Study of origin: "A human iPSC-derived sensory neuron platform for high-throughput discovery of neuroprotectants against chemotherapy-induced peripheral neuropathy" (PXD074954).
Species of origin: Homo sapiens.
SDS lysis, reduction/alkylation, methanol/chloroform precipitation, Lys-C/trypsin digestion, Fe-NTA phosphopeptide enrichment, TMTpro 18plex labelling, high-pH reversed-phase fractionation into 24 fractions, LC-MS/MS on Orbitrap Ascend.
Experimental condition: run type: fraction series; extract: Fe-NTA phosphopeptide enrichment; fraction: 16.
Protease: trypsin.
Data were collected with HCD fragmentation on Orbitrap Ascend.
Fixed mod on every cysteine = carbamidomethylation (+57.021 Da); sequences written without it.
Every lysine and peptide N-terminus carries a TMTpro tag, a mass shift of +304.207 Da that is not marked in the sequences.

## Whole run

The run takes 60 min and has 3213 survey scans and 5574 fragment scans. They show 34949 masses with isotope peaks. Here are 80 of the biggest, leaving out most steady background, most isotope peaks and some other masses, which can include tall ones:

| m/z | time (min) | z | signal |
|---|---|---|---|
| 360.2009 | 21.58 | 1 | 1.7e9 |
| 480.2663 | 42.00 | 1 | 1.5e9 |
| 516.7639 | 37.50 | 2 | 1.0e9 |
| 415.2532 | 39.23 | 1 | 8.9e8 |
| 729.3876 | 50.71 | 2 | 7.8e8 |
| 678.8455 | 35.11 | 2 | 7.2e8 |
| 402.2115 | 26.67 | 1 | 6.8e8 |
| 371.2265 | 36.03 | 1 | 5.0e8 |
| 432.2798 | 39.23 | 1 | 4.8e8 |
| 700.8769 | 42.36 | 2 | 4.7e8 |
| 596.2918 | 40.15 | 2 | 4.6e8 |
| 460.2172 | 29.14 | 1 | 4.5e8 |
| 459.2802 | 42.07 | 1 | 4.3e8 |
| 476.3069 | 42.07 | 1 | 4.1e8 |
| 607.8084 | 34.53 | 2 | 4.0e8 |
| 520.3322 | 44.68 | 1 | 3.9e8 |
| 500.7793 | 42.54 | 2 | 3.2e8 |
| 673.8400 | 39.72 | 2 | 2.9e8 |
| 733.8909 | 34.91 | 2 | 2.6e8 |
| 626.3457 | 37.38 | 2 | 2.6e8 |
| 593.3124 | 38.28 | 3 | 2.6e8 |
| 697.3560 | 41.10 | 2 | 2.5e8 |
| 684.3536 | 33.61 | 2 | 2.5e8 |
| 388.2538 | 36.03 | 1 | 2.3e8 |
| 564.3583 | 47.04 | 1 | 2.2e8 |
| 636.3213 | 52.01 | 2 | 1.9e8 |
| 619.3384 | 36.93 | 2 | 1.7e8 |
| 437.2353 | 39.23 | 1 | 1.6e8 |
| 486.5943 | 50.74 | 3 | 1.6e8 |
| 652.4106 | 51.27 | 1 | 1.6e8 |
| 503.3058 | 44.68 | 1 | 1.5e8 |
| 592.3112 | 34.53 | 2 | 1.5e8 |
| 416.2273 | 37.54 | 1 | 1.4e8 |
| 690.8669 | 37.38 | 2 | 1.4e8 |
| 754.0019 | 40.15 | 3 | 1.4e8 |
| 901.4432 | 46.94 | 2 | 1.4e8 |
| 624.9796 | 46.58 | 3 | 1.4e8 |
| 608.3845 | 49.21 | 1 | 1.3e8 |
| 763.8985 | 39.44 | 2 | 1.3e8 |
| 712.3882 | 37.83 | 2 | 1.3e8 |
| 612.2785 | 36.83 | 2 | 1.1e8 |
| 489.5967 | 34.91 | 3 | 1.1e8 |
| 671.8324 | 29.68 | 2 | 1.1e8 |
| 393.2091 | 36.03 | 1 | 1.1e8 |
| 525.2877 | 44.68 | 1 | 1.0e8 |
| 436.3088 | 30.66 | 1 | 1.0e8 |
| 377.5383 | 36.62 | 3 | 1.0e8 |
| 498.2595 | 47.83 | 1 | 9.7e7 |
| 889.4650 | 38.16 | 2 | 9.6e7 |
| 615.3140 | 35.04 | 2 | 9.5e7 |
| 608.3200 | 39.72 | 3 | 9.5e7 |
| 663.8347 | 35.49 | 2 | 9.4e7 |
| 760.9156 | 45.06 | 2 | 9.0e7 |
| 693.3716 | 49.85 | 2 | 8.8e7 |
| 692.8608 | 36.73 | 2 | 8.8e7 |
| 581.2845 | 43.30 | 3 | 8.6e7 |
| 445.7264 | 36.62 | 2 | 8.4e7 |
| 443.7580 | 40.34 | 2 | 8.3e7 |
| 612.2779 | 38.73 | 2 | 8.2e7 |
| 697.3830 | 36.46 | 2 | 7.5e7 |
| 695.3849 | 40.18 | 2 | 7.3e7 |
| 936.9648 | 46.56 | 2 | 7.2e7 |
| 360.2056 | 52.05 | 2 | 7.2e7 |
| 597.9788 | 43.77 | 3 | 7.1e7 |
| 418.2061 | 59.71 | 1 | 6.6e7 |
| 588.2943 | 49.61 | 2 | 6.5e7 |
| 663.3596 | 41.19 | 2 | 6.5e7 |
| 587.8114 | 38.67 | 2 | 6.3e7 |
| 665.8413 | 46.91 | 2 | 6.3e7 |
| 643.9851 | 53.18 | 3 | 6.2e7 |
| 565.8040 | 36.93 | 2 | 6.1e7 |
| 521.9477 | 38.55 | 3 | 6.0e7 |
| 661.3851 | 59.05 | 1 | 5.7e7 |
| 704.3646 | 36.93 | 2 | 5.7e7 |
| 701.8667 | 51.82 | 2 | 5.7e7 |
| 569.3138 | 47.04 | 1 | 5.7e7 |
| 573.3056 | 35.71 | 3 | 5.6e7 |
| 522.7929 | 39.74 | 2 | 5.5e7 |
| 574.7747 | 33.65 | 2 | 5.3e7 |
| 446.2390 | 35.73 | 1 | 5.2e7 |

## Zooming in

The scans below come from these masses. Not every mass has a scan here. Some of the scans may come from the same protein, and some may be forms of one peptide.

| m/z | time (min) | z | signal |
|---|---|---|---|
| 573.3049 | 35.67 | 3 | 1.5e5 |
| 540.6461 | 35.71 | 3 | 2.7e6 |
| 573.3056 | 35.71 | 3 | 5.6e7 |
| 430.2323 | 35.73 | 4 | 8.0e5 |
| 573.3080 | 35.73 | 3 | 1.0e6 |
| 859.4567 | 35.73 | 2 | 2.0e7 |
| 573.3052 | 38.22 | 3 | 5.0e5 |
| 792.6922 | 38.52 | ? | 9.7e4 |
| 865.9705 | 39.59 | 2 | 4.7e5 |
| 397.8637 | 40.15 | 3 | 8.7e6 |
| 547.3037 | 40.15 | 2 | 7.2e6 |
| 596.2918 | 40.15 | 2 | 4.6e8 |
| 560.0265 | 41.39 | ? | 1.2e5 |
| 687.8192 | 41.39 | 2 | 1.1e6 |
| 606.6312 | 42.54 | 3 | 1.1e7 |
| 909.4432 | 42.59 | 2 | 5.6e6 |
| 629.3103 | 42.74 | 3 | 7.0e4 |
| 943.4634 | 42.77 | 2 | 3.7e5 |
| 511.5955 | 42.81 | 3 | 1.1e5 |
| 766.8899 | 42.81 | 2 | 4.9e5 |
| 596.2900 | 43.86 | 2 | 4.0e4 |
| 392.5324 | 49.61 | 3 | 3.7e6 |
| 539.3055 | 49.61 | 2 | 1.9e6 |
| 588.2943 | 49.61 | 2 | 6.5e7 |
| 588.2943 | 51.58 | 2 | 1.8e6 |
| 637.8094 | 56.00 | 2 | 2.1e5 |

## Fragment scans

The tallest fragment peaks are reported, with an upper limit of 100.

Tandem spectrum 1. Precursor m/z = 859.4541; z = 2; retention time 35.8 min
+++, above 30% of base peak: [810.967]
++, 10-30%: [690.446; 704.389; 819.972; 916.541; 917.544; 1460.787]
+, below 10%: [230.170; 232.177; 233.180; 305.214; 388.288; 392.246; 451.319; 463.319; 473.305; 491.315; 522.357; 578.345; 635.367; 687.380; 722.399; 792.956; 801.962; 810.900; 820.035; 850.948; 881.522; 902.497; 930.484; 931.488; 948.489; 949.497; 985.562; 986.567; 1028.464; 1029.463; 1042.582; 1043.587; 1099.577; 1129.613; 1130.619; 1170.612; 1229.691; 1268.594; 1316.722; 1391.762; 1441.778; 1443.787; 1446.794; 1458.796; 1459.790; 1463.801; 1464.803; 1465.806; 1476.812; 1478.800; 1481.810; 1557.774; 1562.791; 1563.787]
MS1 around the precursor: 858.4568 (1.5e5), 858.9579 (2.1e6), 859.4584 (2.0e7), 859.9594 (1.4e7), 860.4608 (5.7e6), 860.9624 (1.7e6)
Call: SVSGS(ph)PEPAAK
Certainty: 99%
Assignments: 451.319 y1 +K, 522.357 y2 +A, 690.446 y4 +PA, 916.541 y6 +PE, 392.246 b1 +S, 491.315 b2 +V, 578.345 b3 +S, 635.367 b4 +G, 1028.464 b7 +S(ph)PE, 985.562 y7-H3PO4, 1042.582 y8-H3PO4, 1129.613 y9-H3PO4, 473.305 b2-H2O, 704.389 b5-H3PO4, 930.484 b7-H3PO4, 463.319 a2, 305.214 tag ion, 931.488 b7-H3PO4 M+1, 1029.463 b7 M+1

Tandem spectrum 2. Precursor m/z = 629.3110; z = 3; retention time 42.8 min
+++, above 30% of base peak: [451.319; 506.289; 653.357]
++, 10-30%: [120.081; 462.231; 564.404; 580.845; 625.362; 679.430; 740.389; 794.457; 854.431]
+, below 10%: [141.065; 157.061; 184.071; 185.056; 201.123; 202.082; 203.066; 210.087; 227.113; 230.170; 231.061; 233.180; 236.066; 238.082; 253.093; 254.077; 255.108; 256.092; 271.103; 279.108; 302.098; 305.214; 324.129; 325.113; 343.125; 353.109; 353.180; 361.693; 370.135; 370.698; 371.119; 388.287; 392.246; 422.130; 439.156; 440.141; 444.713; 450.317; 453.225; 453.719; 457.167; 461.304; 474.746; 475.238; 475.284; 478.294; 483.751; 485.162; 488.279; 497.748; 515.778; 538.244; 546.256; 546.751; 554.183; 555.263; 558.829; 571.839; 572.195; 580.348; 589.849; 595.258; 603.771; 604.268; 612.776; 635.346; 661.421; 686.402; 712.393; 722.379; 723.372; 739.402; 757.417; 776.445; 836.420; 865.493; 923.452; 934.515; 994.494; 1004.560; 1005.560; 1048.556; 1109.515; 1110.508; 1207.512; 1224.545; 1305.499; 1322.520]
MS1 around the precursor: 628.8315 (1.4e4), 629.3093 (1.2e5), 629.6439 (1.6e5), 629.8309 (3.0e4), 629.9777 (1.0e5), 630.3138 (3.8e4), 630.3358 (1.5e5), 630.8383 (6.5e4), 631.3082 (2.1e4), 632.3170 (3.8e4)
Call: SNFSNS(ph)ADDIK
Certainty: 99%
Assignments: 451.319 y1 +K, 564.404 y2 +I, 679.430 y3 +D, 794.457 y4 +D, 865.493 y5 +A, 392.246 b1 +S, 506.289 b2 +N, 653.357 b3 +F, 740.389 b4 +S, 854.431 b5 +N, 1322.520 b9, 661.421 y3-H2O, 776.445 y4-H2O, 934.515 y6-H3PO4, 1048.556 y7-H3PO4, 488.279 b2-H2O, 635.346 b3-H2O, 722.379 b4-H2O, 836.420 b5-H2O, 923.452 b6-H3PO4, 994.494 b7-H3PO4, 1109.515 b8-H3PO4, 1224.545 b9-H3PO4, 1305.499 b9-NH3, 478.294 a2, 625.362 a3, 712.393 a4, 184.071 int. SN-H2O, 202.082 int. SN, 203.066 int. DD-CO, 231.061 int. DD, 302.098 int. ADD, 120.081 Imm-F, 305.214 tag ion

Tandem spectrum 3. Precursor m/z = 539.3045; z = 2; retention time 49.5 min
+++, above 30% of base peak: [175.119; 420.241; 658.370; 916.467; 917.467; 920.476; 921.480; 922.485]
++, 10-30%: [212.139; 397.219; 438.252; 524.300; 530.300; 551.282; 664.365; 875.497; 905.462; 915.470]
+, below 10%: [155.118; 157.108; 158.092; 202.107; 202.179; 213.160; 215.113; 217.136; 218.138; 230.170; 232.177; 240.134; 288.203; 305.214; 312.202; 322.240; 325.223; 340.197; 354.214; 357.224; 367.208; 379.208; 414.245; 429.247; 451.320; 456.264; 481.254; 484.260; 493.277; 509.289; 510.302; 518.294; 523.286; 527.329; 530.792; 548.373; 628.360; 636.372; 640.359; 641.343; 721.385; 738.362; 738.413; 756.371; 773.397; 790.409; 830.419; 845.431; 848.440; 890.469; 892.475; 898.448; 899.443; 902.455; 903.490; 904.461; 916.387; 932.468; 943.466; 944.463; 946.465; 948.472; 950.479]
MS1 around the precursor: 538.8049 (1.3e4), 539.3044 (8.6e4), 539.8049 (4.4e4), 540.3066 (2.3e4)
Call: DMLGS(-h2o)LR
Certainty: 90%
Assignments: 175.119 y1 +R, 288.203 y2 +L, 357.224 y3 +S(-h2o), 414.245 y4 +G, 527.329 y5 +L, 658.370 y6 +M, 420.241 b1 +D, 551.282 b2 +M, 664.365 b3 +L, 721.385 b4 +G, 790.409 b5 +S(-h2o), 903.490 b6 +L, 157.108 y1-H2O, 158.092 y1-NH3, 340.197 y3-NH3, 397.219 y4-NH3, 510.302 y5-NH3, 640.359 y6-H2O, 641.343 y6-NH3, 523.286 a2, 636.372 a3, 875.497 a6, 530.300 parent-H2O++, 530.792 parent-NH3++, 240.134 int. LGS(-h2o), 305.214 tag ion

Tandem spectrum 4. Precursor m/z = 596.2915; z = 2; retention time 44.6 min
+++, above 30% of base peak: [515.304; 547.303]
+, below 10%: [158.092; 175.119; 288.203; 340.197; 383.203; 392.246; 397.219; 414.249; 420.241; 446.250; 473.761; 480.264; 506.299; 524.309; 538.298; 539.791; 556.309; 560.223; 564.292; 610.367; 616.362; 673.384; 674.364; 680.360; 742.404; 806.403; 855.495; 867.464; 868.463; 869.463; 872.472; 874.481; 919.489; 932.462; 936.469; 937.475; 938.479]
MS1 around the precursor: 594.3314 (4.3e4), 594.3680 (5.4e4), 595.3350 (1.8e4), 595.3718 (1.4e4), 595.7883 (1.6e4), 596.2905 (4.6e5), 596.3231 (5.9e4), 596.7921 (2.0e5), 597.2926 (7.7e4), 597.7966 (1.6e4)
Against scan 3, the neutral mass is about 113.97 Da heavier. The peaks in common include that scan's b1, y1 and y2.
Call: DM(ox)LGS(ph)LR
Certainty: 99%
Assignments: 175.119 y1 +R, 288.203 y2 +L, 420.241 b1 +D, 680.360 b3 +M(ox)L, 158.092 y1-NH3, 414.249 y4-H3PO4, 674.364 y6-H3PO4, 616.362 b3-CH4SO, 673.384 b4-CH4SO, 806.403 b5-H3PO4, 919.489 b6-H3PO4, 392.246 a1, 547.303 parent-H3PO4++, 564.292 parent-CH4SO++

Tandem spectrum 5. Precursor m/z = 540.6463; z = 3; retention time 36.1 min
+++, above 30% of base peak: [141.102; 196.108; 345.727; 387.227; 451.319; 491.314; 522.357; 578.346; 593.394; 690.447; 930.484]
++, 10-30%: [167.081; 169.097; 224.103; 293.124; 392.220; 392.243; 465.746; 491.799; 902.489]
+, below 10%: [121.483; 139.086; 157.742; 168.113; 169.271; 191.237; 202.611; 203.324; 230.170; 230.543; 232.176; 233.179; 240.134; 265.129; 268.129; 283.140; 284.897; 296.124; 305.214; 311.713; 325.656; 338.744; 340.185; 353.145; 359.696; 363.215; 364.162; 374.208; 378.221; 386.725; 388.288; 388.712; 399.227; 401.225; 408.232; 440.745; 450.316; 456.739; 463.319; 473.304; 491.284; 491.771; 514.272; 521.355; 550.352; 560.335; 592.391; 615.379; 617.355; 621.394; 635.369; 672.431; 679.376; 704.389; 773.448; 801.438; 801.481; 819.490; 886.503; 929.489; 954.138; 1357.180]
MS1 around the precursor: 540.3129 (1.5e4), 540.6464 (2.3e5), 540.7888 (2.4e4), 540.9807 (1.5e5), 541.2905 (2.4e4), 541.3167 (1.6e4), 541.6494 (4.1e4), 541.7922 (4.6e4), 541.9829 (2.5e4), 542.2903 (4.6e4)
Relative to scan 1, the neutral mass is about 97.98 Da lighter. Recurring here: scan 1's b1, b2, b3, b4, y1, y2 and y4. Shifted by that mass: scan 1's b7 to 930.484.
Call: SVSGS(-h2o)PEPAAK
Certainty: 85%
Assignments: 451.319 y1 +K, 522.357 y2 +A, 593.394 y3 +A, 690.447 y4 +P, 345.727 y4++, 819.490 y5 +E, 392.243 b1 +S, 491.314 b2 +V, 578.346 b3 +S, 635.369 b4 +G, 704.389 b5 +S(-h2o), 801.438 b6 +P, 930.484 b7 +E, 672.431 y4-H2O, 801.481 y5-H2O, 473.304 b2-H2O, 560.335 b3-H2O, 617.355 b4-H2O, 463.319 a2, 550.352 a3, 773.448 a6, 902.489 a7, 139.086 int. S(-h2o)P-CO, 141.102 int. PA-CO, 167.081 int. S(-h2o)P, 169.097 int. PA, 224.103 int. GS(-h2o)P, 240.134 int. PAA, 296.124 int. S(-h2o)PE, 353.145 int. GS(-h2o)PE, 305.214 tag ion

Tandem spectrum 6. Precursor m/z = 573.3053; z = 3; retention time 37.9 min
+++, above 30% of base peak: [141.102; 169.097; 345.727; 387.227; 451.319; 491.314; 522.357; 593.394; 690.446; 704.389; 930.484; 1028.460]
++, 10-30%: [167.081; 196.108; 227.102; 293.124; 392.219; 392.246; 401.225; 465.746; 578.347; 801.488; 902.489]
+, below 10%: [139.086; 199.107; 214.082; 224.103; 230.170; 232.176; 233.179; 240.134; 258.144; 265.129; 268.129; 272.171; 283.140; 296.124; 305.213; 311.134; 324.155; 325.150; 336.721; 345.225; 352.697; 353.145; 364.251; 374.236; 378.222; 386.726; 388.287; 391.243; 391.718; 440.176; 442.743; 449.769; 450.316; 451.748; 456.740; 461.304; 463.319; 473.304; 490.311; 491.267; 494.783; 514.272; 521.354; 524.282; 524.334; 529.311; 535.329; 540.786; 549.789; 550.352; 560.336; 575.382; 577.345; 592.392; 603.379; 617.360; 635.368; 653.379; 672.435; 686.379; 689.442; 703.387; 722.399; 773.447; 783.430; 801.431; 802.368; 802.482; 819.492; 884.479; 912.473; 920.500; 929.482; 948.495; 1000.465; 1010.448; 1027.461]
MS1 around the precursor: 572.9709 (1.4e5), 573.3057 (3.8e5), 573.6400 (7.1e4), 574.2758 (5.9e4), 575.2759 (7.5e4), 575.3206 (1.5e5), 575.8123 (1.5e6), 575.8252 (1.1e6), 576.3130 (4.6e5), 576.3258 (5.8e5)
The same neutral mass as scan 1, at another charge, but 2 min later. Shared peaks include that scan's b1, b2, b3, b4, b7, y1, y2 and y4.
Call: SVSGS(ph)PEPAAK
Certainty: 99%
Assignments: 451.319 y1 +K, 522.357 y2 +A, 593.394 y3 +A, 690.446 y4 +P, 345.727 y4++, 819.492 y5 +E, 392.246 b1 +S, 491.314 b2 +V, 578.347 b3 +S, 635.368 b4 +G, 802.368 b5 +S(ph), 1028.460 b7 +PE, 575.382 y3-H2O, 672.435 y4-H2O, 449.769 y6-H2O++, 473.304 b2-H2O, 560.336 b3-H2O, 617.360 b4-H2O, 704.389 b5-H3PO4, 930.484 b7-H3PO4, 1010.448 b7-H2O, 364.251 a1, 463.319 a2, 550.352 a3, 1000.465 a7, 141.102 int. PA-CO, 169.097 int. PA, 199.107 int. PE-CO, 227.102 int. PE, 240.134 int. PAA, 324.155 int. PEP, 305.213 tag ion

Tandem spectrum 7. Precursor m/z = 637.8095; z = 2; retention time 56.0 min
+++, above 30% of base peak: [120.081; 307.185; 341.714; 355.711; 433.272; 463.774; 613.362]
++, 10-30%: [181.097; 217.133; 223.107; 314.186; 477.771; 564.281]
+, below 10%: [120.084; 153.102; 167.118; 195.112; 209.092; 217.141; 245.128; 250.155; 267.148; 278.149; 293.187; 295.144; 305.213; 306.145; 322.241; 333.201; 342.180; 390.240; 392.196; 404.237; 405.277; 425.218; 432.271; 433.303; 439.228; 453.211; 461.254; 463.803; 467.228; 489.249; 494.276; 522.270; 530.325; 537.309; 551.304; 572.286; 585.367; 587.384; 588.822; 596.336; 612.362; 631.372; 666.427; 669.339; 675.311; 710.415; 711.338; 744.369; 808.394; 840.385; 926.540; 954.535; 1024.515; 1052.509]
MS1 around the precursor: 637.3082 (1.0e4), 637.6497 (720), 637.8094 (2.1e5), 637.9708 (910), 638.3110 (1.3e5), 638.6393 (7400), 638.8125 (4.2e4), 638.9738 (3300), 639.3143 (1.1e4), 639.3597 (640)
Call: not identified

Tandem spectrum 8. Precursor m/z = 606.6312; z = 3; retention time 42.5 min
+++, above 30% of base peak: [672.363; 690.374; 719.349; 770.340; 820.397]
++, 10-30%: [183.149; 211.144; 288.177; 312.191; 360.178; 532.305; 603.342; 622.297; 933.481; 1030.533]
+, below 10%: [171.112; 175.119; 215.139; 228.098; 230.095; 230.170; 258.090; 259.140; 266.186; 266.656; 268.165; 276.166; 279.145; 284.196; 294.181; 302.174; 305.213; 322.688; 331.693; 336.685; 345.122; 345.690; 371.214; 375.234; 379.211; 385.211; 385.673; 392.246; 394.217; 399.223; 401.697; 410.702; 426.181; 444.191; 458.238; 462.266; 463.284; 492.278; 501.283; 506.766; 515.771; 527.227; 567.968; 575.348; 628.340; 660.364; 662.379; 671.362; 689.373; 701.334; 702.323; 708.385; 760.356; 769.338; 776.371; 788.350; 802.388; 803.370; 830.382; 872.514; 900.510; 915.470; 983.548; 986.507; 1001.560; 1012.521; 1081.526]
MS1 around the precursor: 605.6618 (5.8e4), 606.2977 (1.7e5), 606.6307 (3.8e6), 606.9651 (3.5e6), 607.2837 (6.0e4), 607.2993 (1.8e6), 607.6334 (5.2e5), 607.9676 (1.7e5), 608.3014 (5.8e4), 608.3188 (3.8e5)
Call: SAS(ph)ASPLTPCSVTR
Certainty: 98%
Assignments: 175.119 y1 +R, 276.166 y2 +T, 375.234 y3 +V, 462.266 y4 +S, 622.297 y5 +C, 719.349 y6 +P, 360.178 y6++, 820.397 y7 +T, 410.702 y7++, 933.481 y8 +L, 1030.533 y9 +P, 515.771 y9++, 392.246 b1 +S, 463.284 b2 +A, 788.350 b5 +S(ph)AS, 259.140 y2-NH3, 701.334 y6-H2O, 702.323 y6-NH3, 802.388 y7-H2O, 803.370 y7-NH3, 401.697 y7-H2O++, 915.470 y8-H2O, 458.238 y8-H2O++, 1012.521 y9-H2O, 506.766 y9-H2O++, 532.305 b3-H3PO4, 603.342 b4-H3PO4, 690.374 b5-H3PO4, 770.340 b5-H2O, 900.510 b7-H3PO4, 1001.560 b8-H3PO4, 1081.526 b8-H2O, 760.356 a5, 183.149 int. PL-CO, 211.144 int. PL, 215.139 int. LT, 230.095 int. PC-CO, 258.090 int. PC, 294.181 int. PLT-H2O, 312.191 int. PLT, 345.122 int. PCS, 399.223 int. SPLT, 444.191 int. PCSV, 305.213 tag ion

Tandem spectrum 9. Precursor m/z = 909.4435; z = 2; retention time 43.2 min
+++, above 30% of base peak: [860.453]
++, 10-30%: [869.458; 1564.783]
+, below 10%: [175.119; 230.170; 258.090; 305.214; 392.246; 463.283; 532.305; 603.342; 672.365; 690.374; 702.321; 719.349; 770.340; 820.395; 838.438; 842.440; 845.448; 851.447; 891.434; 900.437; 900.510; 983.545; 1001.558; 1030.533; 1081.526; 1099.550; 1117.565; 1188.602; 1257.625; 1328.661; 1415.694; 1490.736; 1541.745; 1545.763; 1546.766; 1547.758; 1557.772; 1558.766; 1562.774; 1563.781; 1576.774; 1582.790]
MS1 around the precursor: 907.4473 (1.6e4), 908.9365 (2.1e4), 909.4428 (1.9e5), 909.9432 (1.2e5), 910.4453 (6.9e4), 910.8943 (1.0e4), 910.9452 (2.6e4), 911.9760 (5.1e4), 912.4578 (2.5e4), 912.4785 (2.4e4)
Same neutral mass as scan 8, in a different charge state. Shared peaks include that scan's b1, b2, y1, y6, y7 and y9.
Call: SAS(ph)ASPLTPCSVTR
Certainty: 99%
Assignments: 175.119 y1 +R, 719.349 y6, 820.395 y7 +T, 1030.533 y9 +PL, 1117.565 y10 +S, 1188.602 y11 +A, 392.246 b1 +S, 463.283 b2 +A, 702.321 y6-NH3, 1257.625 y12-H3PO4, 1328.661 y13-H3PO4, 532.305 b3-H3PO4, 603.342 b4-H3PO4, 690.374 b5-H3PO4, 770.340 b5-H2O, 900.510 b7-H3PO4, 1001.558 b8-H3PO4, 1081.526 b8-H2O, 860.453 parent-H3PO4++, 900.437 parent-H2O++, 258.090 int. PC, 305.214 tag ion

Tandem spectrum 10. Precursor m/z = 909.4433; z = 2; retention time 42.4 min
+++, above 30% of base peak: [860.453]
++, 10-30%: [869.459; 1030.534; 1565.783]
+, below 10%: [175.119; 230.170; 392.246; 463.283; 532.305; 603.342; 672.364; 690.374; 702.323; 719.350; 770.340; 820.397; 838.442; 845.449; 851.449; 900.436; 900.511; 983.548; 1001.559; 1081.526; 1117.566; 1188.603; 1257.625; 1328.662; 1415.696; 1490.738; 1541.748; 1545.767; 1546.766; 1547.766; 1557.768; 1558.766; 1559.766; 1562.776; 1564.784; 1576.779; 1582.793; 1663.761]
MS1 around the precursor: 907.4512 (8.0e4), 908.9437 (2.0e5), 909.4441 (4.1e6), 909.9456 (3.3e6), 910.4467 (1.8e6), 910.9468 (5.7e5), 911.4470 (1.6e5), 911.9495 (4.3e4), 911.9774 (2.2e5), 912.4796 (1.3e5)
The same neutral mass as scan 8, at another charge and at about the same time. The peaks in common include scan 8's b1, b2, y1, y6, y7 and y9.
Call: SAS(ph)ASPLTPCSVTR
Certainty: 99%
Assignments: 175.119 y1 +R, 719.350 y6, 820.397 y7 +T, 1030.534 y9 +PL, 1117.566 y10 +S, 1188.603 y11 +A, 392.246 b1 +S, 463.283 b2 +A, 702.323 y6-NH3, 1257.625 y12-H3PO4, 1328.662 y13-H3PO4, 532.305 b3-H3PO4, 603.342 b4-H3PO4, 690.374 b5-H3PO4, 770.340 b5-H2O, 900.511 b7-H3PO4, 1001.559 b8-H3PO4, 1081.526 b8-H2O, 860.453 parent-H3PO4++, 900.436 parent-H2O++

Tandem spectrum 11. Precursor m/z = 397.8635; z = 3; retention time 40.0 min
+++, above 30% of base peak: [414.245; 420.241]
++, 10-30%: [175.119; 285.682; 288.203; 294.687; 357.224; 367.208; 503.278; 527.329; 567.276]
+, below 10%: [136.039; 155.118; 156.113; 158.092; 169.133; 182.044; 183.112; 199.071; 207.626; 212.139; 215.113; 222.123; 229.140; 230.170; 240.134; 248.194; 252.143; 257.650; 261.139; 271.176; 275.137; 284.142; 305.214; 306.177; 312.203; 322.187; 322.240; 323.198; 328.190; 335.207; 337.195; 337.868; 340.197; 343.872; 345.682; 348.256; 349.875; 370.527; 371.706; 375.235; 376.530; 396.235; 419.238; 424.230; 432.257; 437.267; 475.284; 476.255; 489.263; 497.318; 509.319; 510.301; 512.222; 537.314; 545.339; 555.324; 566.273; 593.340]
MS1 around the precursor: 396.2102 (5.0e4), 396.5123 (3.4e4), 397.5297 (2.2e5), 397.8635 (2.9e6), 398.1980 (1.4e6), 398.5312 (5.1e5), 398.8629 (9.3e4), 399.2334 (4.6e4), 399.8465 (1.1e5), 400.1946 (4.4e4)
The same neutral mass as scan 4, at another charge, but 5 min earlier. Recurring here: that scan's b1, y1 and y2.
Call: DM(ox)LGS(ph)LR
Certainty: 99%
Assignments: 175.119 y1 +R, 288.203 y2 +L, 512.222 y4 +GS(ph), 420.241 b1 +D, 567.276 b2 +M(ox), 158.092 y1-NH3, 271.176 y2-NH3, 357.224 y3-H3PO4, 414.245 y4-H3PO4, 207.626 y4-H3PO4++, 527.329 y5-H3PO4, 503.278 b2-CH4SO, 376.530 parent-CH4SO+++, 305.214 tag ion

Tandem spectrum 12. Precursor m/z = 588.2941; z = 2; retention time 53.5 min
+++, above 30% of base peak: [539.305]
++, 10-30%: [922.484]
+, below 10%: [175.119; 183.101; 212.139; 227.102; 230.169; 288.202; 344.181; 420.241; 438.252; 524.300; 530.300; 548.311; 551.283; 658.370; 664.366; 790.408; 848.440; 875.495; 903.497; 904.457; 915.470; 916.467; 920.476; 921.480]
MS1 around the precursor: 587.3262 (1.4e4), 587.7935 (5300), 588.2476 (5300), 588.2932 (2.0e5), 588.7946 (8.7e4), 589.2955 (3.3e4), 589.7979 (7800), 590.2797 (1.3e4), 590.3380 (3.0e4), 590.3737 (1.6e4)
Against scan 4, the neutral mass is about 15.99 Da lighter. The peaks in common include scan 4's b1, y1 and y2. Moved by the same mass: that scan's b3 to 664.366.
Call: DMLGS(ph)LR
Certainty: 99%
Assignments: 175.119 y1 +R, 288.202 y2 +L, 420.241 b1 +D, 551.283 b2 +M, 664.366 b3 +L, 658.370 y6-H3PO4, 790.408 b5-H3PO4, 903.497 b6-H3PO4, 539.305 parent-H3PO4++

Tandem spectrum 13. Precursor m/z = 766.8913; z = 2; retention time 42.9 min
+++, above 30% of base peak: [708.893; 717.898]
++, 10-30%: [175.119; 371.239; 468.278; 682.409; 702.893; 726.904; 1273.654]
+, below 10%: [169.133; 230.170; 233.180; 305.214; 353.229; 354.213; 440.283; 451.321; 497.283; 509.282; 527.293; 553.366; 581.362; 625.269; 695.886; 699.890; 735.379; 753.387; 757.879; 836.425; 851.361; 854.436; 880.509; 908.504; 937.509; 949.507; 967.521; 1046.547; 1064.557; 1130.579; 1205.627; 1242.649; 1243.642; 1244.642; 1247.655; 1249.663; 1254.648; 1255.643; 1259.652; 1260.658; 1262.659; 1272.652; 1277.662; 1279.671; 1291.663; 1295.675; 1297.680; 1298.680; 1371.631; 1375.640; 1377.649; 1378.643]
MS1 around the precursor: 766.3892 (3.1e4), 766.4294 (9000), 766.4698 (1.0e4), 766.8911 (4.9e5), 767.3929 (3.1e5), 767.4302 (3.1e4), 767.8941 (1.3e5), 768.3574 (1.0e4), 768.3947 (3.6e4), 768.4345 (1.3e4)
Call: YITPESS(ph)PVR
Certainty: 95%
Could also be: YITPES(ph)SPVR, probability 5%
Assignments, taking the likeliest candidate: 175.119 y1 +R, 371.239 y3 +PV, 625.269 y5 +SS(ph), 851.361 y7 +PE, 468.278 b1 +Y, 581.362 b2 +I, 682.409 b3 +T, 908.504 b5 +PE, 353.229 y3-H2O, 354.213 y3-NH3, 527.293 y5-H3PO4, 753.387 y7-H3PO4, 854.436 y8-H3PO4, 967.521 y9-H3PO4, 1064.557 b7-H3PO4, 440.283 a1, 553.366 a2, 880.509 a5, 717.898 parent-H3PO4++, 757.879 parent-H2O++, 305.214 tag ion

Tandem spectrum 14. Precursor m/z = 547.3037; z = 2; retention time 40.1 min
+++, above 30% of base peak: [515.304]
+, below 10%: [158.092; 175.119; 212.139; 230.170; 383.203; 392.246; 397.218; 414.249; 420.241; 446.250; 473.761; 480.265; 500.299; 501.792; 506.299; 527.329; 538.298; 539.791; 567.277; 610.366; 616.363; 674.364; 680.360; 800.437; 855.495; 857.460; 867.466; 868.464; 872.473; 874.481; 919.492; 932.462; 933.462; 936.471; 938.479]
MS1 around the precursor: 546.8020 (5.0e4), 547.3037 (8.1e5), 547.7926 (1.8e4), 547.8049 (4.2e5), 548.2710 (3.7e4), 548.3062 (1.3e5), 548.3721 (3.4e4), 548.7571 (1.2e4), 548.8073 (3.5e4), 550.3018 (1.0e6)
Call: DM(ox)LGS(-h2o)LR
Certainty: 40%
Assignments: 175.119 y1 +R, 414.249 y4 +GS(-h2o)L, 527.329 y5 +L, 674.364 y6 +M(ox), 420.241 b1 +D, 567.277 b2 +M(ox), 680.360 b3 +L, 919.492 b6 +GS(-h2o)L, 158.092 y1-NH3, 397.218 y4-NH3, 610.366 y6-CH4SO, 616.363 b3-CH4SO, 392.246 a1, 515.304 parent-CH4SO++, 538.298 parent-H2O++

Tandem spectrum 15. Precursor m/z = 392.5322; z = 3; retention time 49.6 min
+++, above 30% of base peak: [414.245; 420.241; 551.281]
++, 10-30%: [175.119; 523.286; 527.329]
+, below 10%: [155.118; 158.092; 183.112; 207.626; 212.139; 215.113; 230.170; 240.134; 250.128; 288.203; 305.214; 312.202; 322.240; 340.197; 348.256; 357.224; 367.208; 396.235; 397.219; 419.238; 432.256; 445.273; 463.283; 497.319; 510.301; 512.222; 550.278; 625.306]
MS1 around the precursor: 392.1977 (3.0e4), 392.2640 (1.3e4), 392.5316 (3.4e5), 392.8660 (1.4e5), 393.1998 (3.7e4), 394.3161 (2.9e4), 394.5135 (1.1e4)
The same neutral mass as scan 12, at another charge, but 4 min earlier. Recurring here: scan 12's b1, b2, y1 and y2.
Call: DMLGS(ph)LR
Certainty: 99%
Assignments: 175.119 y1 +R, 288.203 y2 +L, 512.222 y4 +GS(ph), 625.306 y5 +L, 420.241 b1 +D, 551.281 b2 +M, 158.092 y1-NH3, 357.224 y3-H3PO4, 414.245 y4-H3PO4, 207.626 y4-H3PO4++, 527.329 y5-H3PO4, 523.286 a2, 305.214 tag ion

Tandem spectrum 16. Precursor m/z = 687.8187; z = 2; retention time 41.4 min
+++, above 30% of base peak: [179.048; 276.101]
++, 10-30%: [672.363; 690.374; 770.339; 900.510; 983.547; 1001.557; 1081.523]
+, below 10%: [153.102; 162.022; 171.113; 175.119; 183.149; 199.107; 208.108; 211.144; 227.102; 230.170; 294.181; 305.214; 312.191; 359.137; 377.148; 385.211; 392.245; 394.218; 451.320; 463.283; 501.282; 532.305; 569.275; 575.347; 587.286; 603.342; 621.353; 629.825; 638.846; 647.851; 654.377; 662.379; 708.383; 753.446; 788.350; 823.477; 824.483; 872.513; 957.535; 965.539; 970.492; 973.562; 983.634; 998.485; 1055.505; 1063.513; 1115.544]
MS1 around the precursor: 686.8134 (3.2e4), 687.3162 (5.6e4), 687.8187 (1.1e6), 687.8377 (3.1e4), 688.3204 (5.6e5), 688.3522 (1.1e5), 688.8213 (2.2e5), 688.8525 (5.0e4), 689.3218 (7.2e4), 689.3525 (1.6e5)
Relative to scan 8, this peptide measures about 443.25 Da lighter. Shared peaks include that scan's b1, b2 and b5. Shifted by that mass: scan 8's y5 to 179.048 (y1 here), y6 to 276.101 (y2 here), y7 to 377.148 (y3 here), y9 to 587.286 (y5 here).
Call: SASAS(ph)PLTPC
Certainty: 65%
Could also be: SAS(ph)ASPLTPC, probability 30%
Assignments, taking the likeliest candidate: 179.048 y1 +C, 276.101 y2 +P, 377.148 y3 +T, 587.286 y5 +PL, 392.245 b1 +S, 463.283 b2 +A, 621.353 b4 +SA, 788.350 b5 +S(ph), 998.485 b7 +PL, 359.137 y3-H2O, 569.275 y5-H2O, 532.305 b3-H2O, 603.342 b4-H2O, 690.374 b5-H3PO4, 770.339 b5-H2O, 900.510 b7-H3PO4, 1001.557 b8-H3PO4, 1081.523 b8-H2O, 970.492 a7, 171.113 int. TP-CO, 183.149 int. PL-CO, 199.107 int. TP, 211.144 int. PL, 294.181 int. PLT-H2O, 312.191 int. PLT, 305.214 tag ion

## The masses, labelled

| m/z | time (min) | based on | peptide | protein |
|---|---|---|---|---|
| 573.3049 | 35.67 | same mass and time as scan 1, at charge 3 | SVSGS(ph)PEPAAK | SRRM1 |
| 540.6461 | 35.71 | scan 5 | SVSGS(-h2o)PEPAAK | SRRM1 |
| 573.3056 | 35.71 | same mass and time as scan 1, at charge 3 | SVSGS(ph)PEPAAK | SRRM1 |
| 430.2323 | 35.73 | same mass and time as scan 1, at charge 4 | SVSGS(ph)PEPAAK | SRRM1 |
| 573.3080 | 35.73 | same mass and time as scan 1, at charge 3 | SVSGS(ph)PEPAAK | SRRM1 |
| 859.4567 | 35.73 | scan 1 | SVSGS(ph)PEPAAK | SRRM1 |
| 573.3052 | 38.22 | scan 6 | SVSGS(ph)PEPAAK | SRRM1 |
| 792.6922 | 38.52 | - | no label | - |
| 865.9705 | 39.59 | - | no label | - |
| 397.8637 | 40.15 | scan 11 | DM(ox)LGS(ph)LR | CDC42EP4 |
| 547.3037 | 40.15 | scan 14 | DM(ox)LGS(-h2o)LR (only a guess) | CDC42EP4, if the peptide is right |
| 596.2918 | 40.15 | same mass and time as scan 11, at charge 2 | DM(ox)LGS(ph)LR | CDC42EP4 |
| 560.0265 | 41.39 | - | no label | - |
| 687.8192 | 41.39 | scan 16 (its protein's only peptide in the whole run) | SASAS(ph)PLTPC (site uncertain) | MAP7D1 (rests on one peptide) |
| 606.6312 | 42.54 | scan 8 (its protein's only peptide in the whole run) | SAS(ph)ASPLTPCSVTR | MAP7D1 (rests on one peptide) |
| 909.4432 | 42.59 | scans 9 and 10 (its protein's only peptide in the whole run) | SAS(ph)ASPLTPCSVTR | MAP7D1 (rests on one peptide) |
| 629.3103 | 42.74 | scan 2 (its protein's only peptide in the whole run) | SNFSNS(ph)ADDIK | CBX5 (rests on one peptide) |
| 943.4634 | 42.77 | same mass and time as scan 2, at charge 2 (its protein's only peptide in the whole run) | SNFSNS(ph)ADDIK | CBX5 (rests on one peptide) |
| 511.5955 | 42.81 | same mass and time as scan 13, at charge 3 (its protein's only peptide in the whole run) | YITPESS(ph)PVR (site uncertain) | TBC1D16 (rests on one peptide) |
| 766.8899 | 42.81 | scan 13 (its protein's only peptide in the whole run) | YITPESS(ph)PVR (site uncertain) | TBC1D16 (rests on one peptide) |
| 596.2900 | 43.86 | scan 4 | DM(ox)LGS(ph)LR | CDC42EP4 |
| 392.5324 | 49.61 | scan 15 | DMLGS(ph)LR | CDC42EP4 |
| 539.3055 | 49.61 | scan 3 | DMLGS(-h2o)LR | CDC42EP4 |
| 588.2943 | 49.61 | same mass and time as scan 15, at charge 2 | DMLGS(ph)LR | CDC42EP4 |
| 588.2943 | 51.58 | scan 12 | DMLGS(ph)LR | CDC42EP4 |
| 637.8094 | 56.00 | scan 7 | no label | - |

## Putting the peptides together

- Scans 8, 9, 10 and 16: 2 peptides of MAP7 domain-containing protein 1 (MAP7D1, Q3KQU3). These scans cover residues 364-377 of its 841 residues.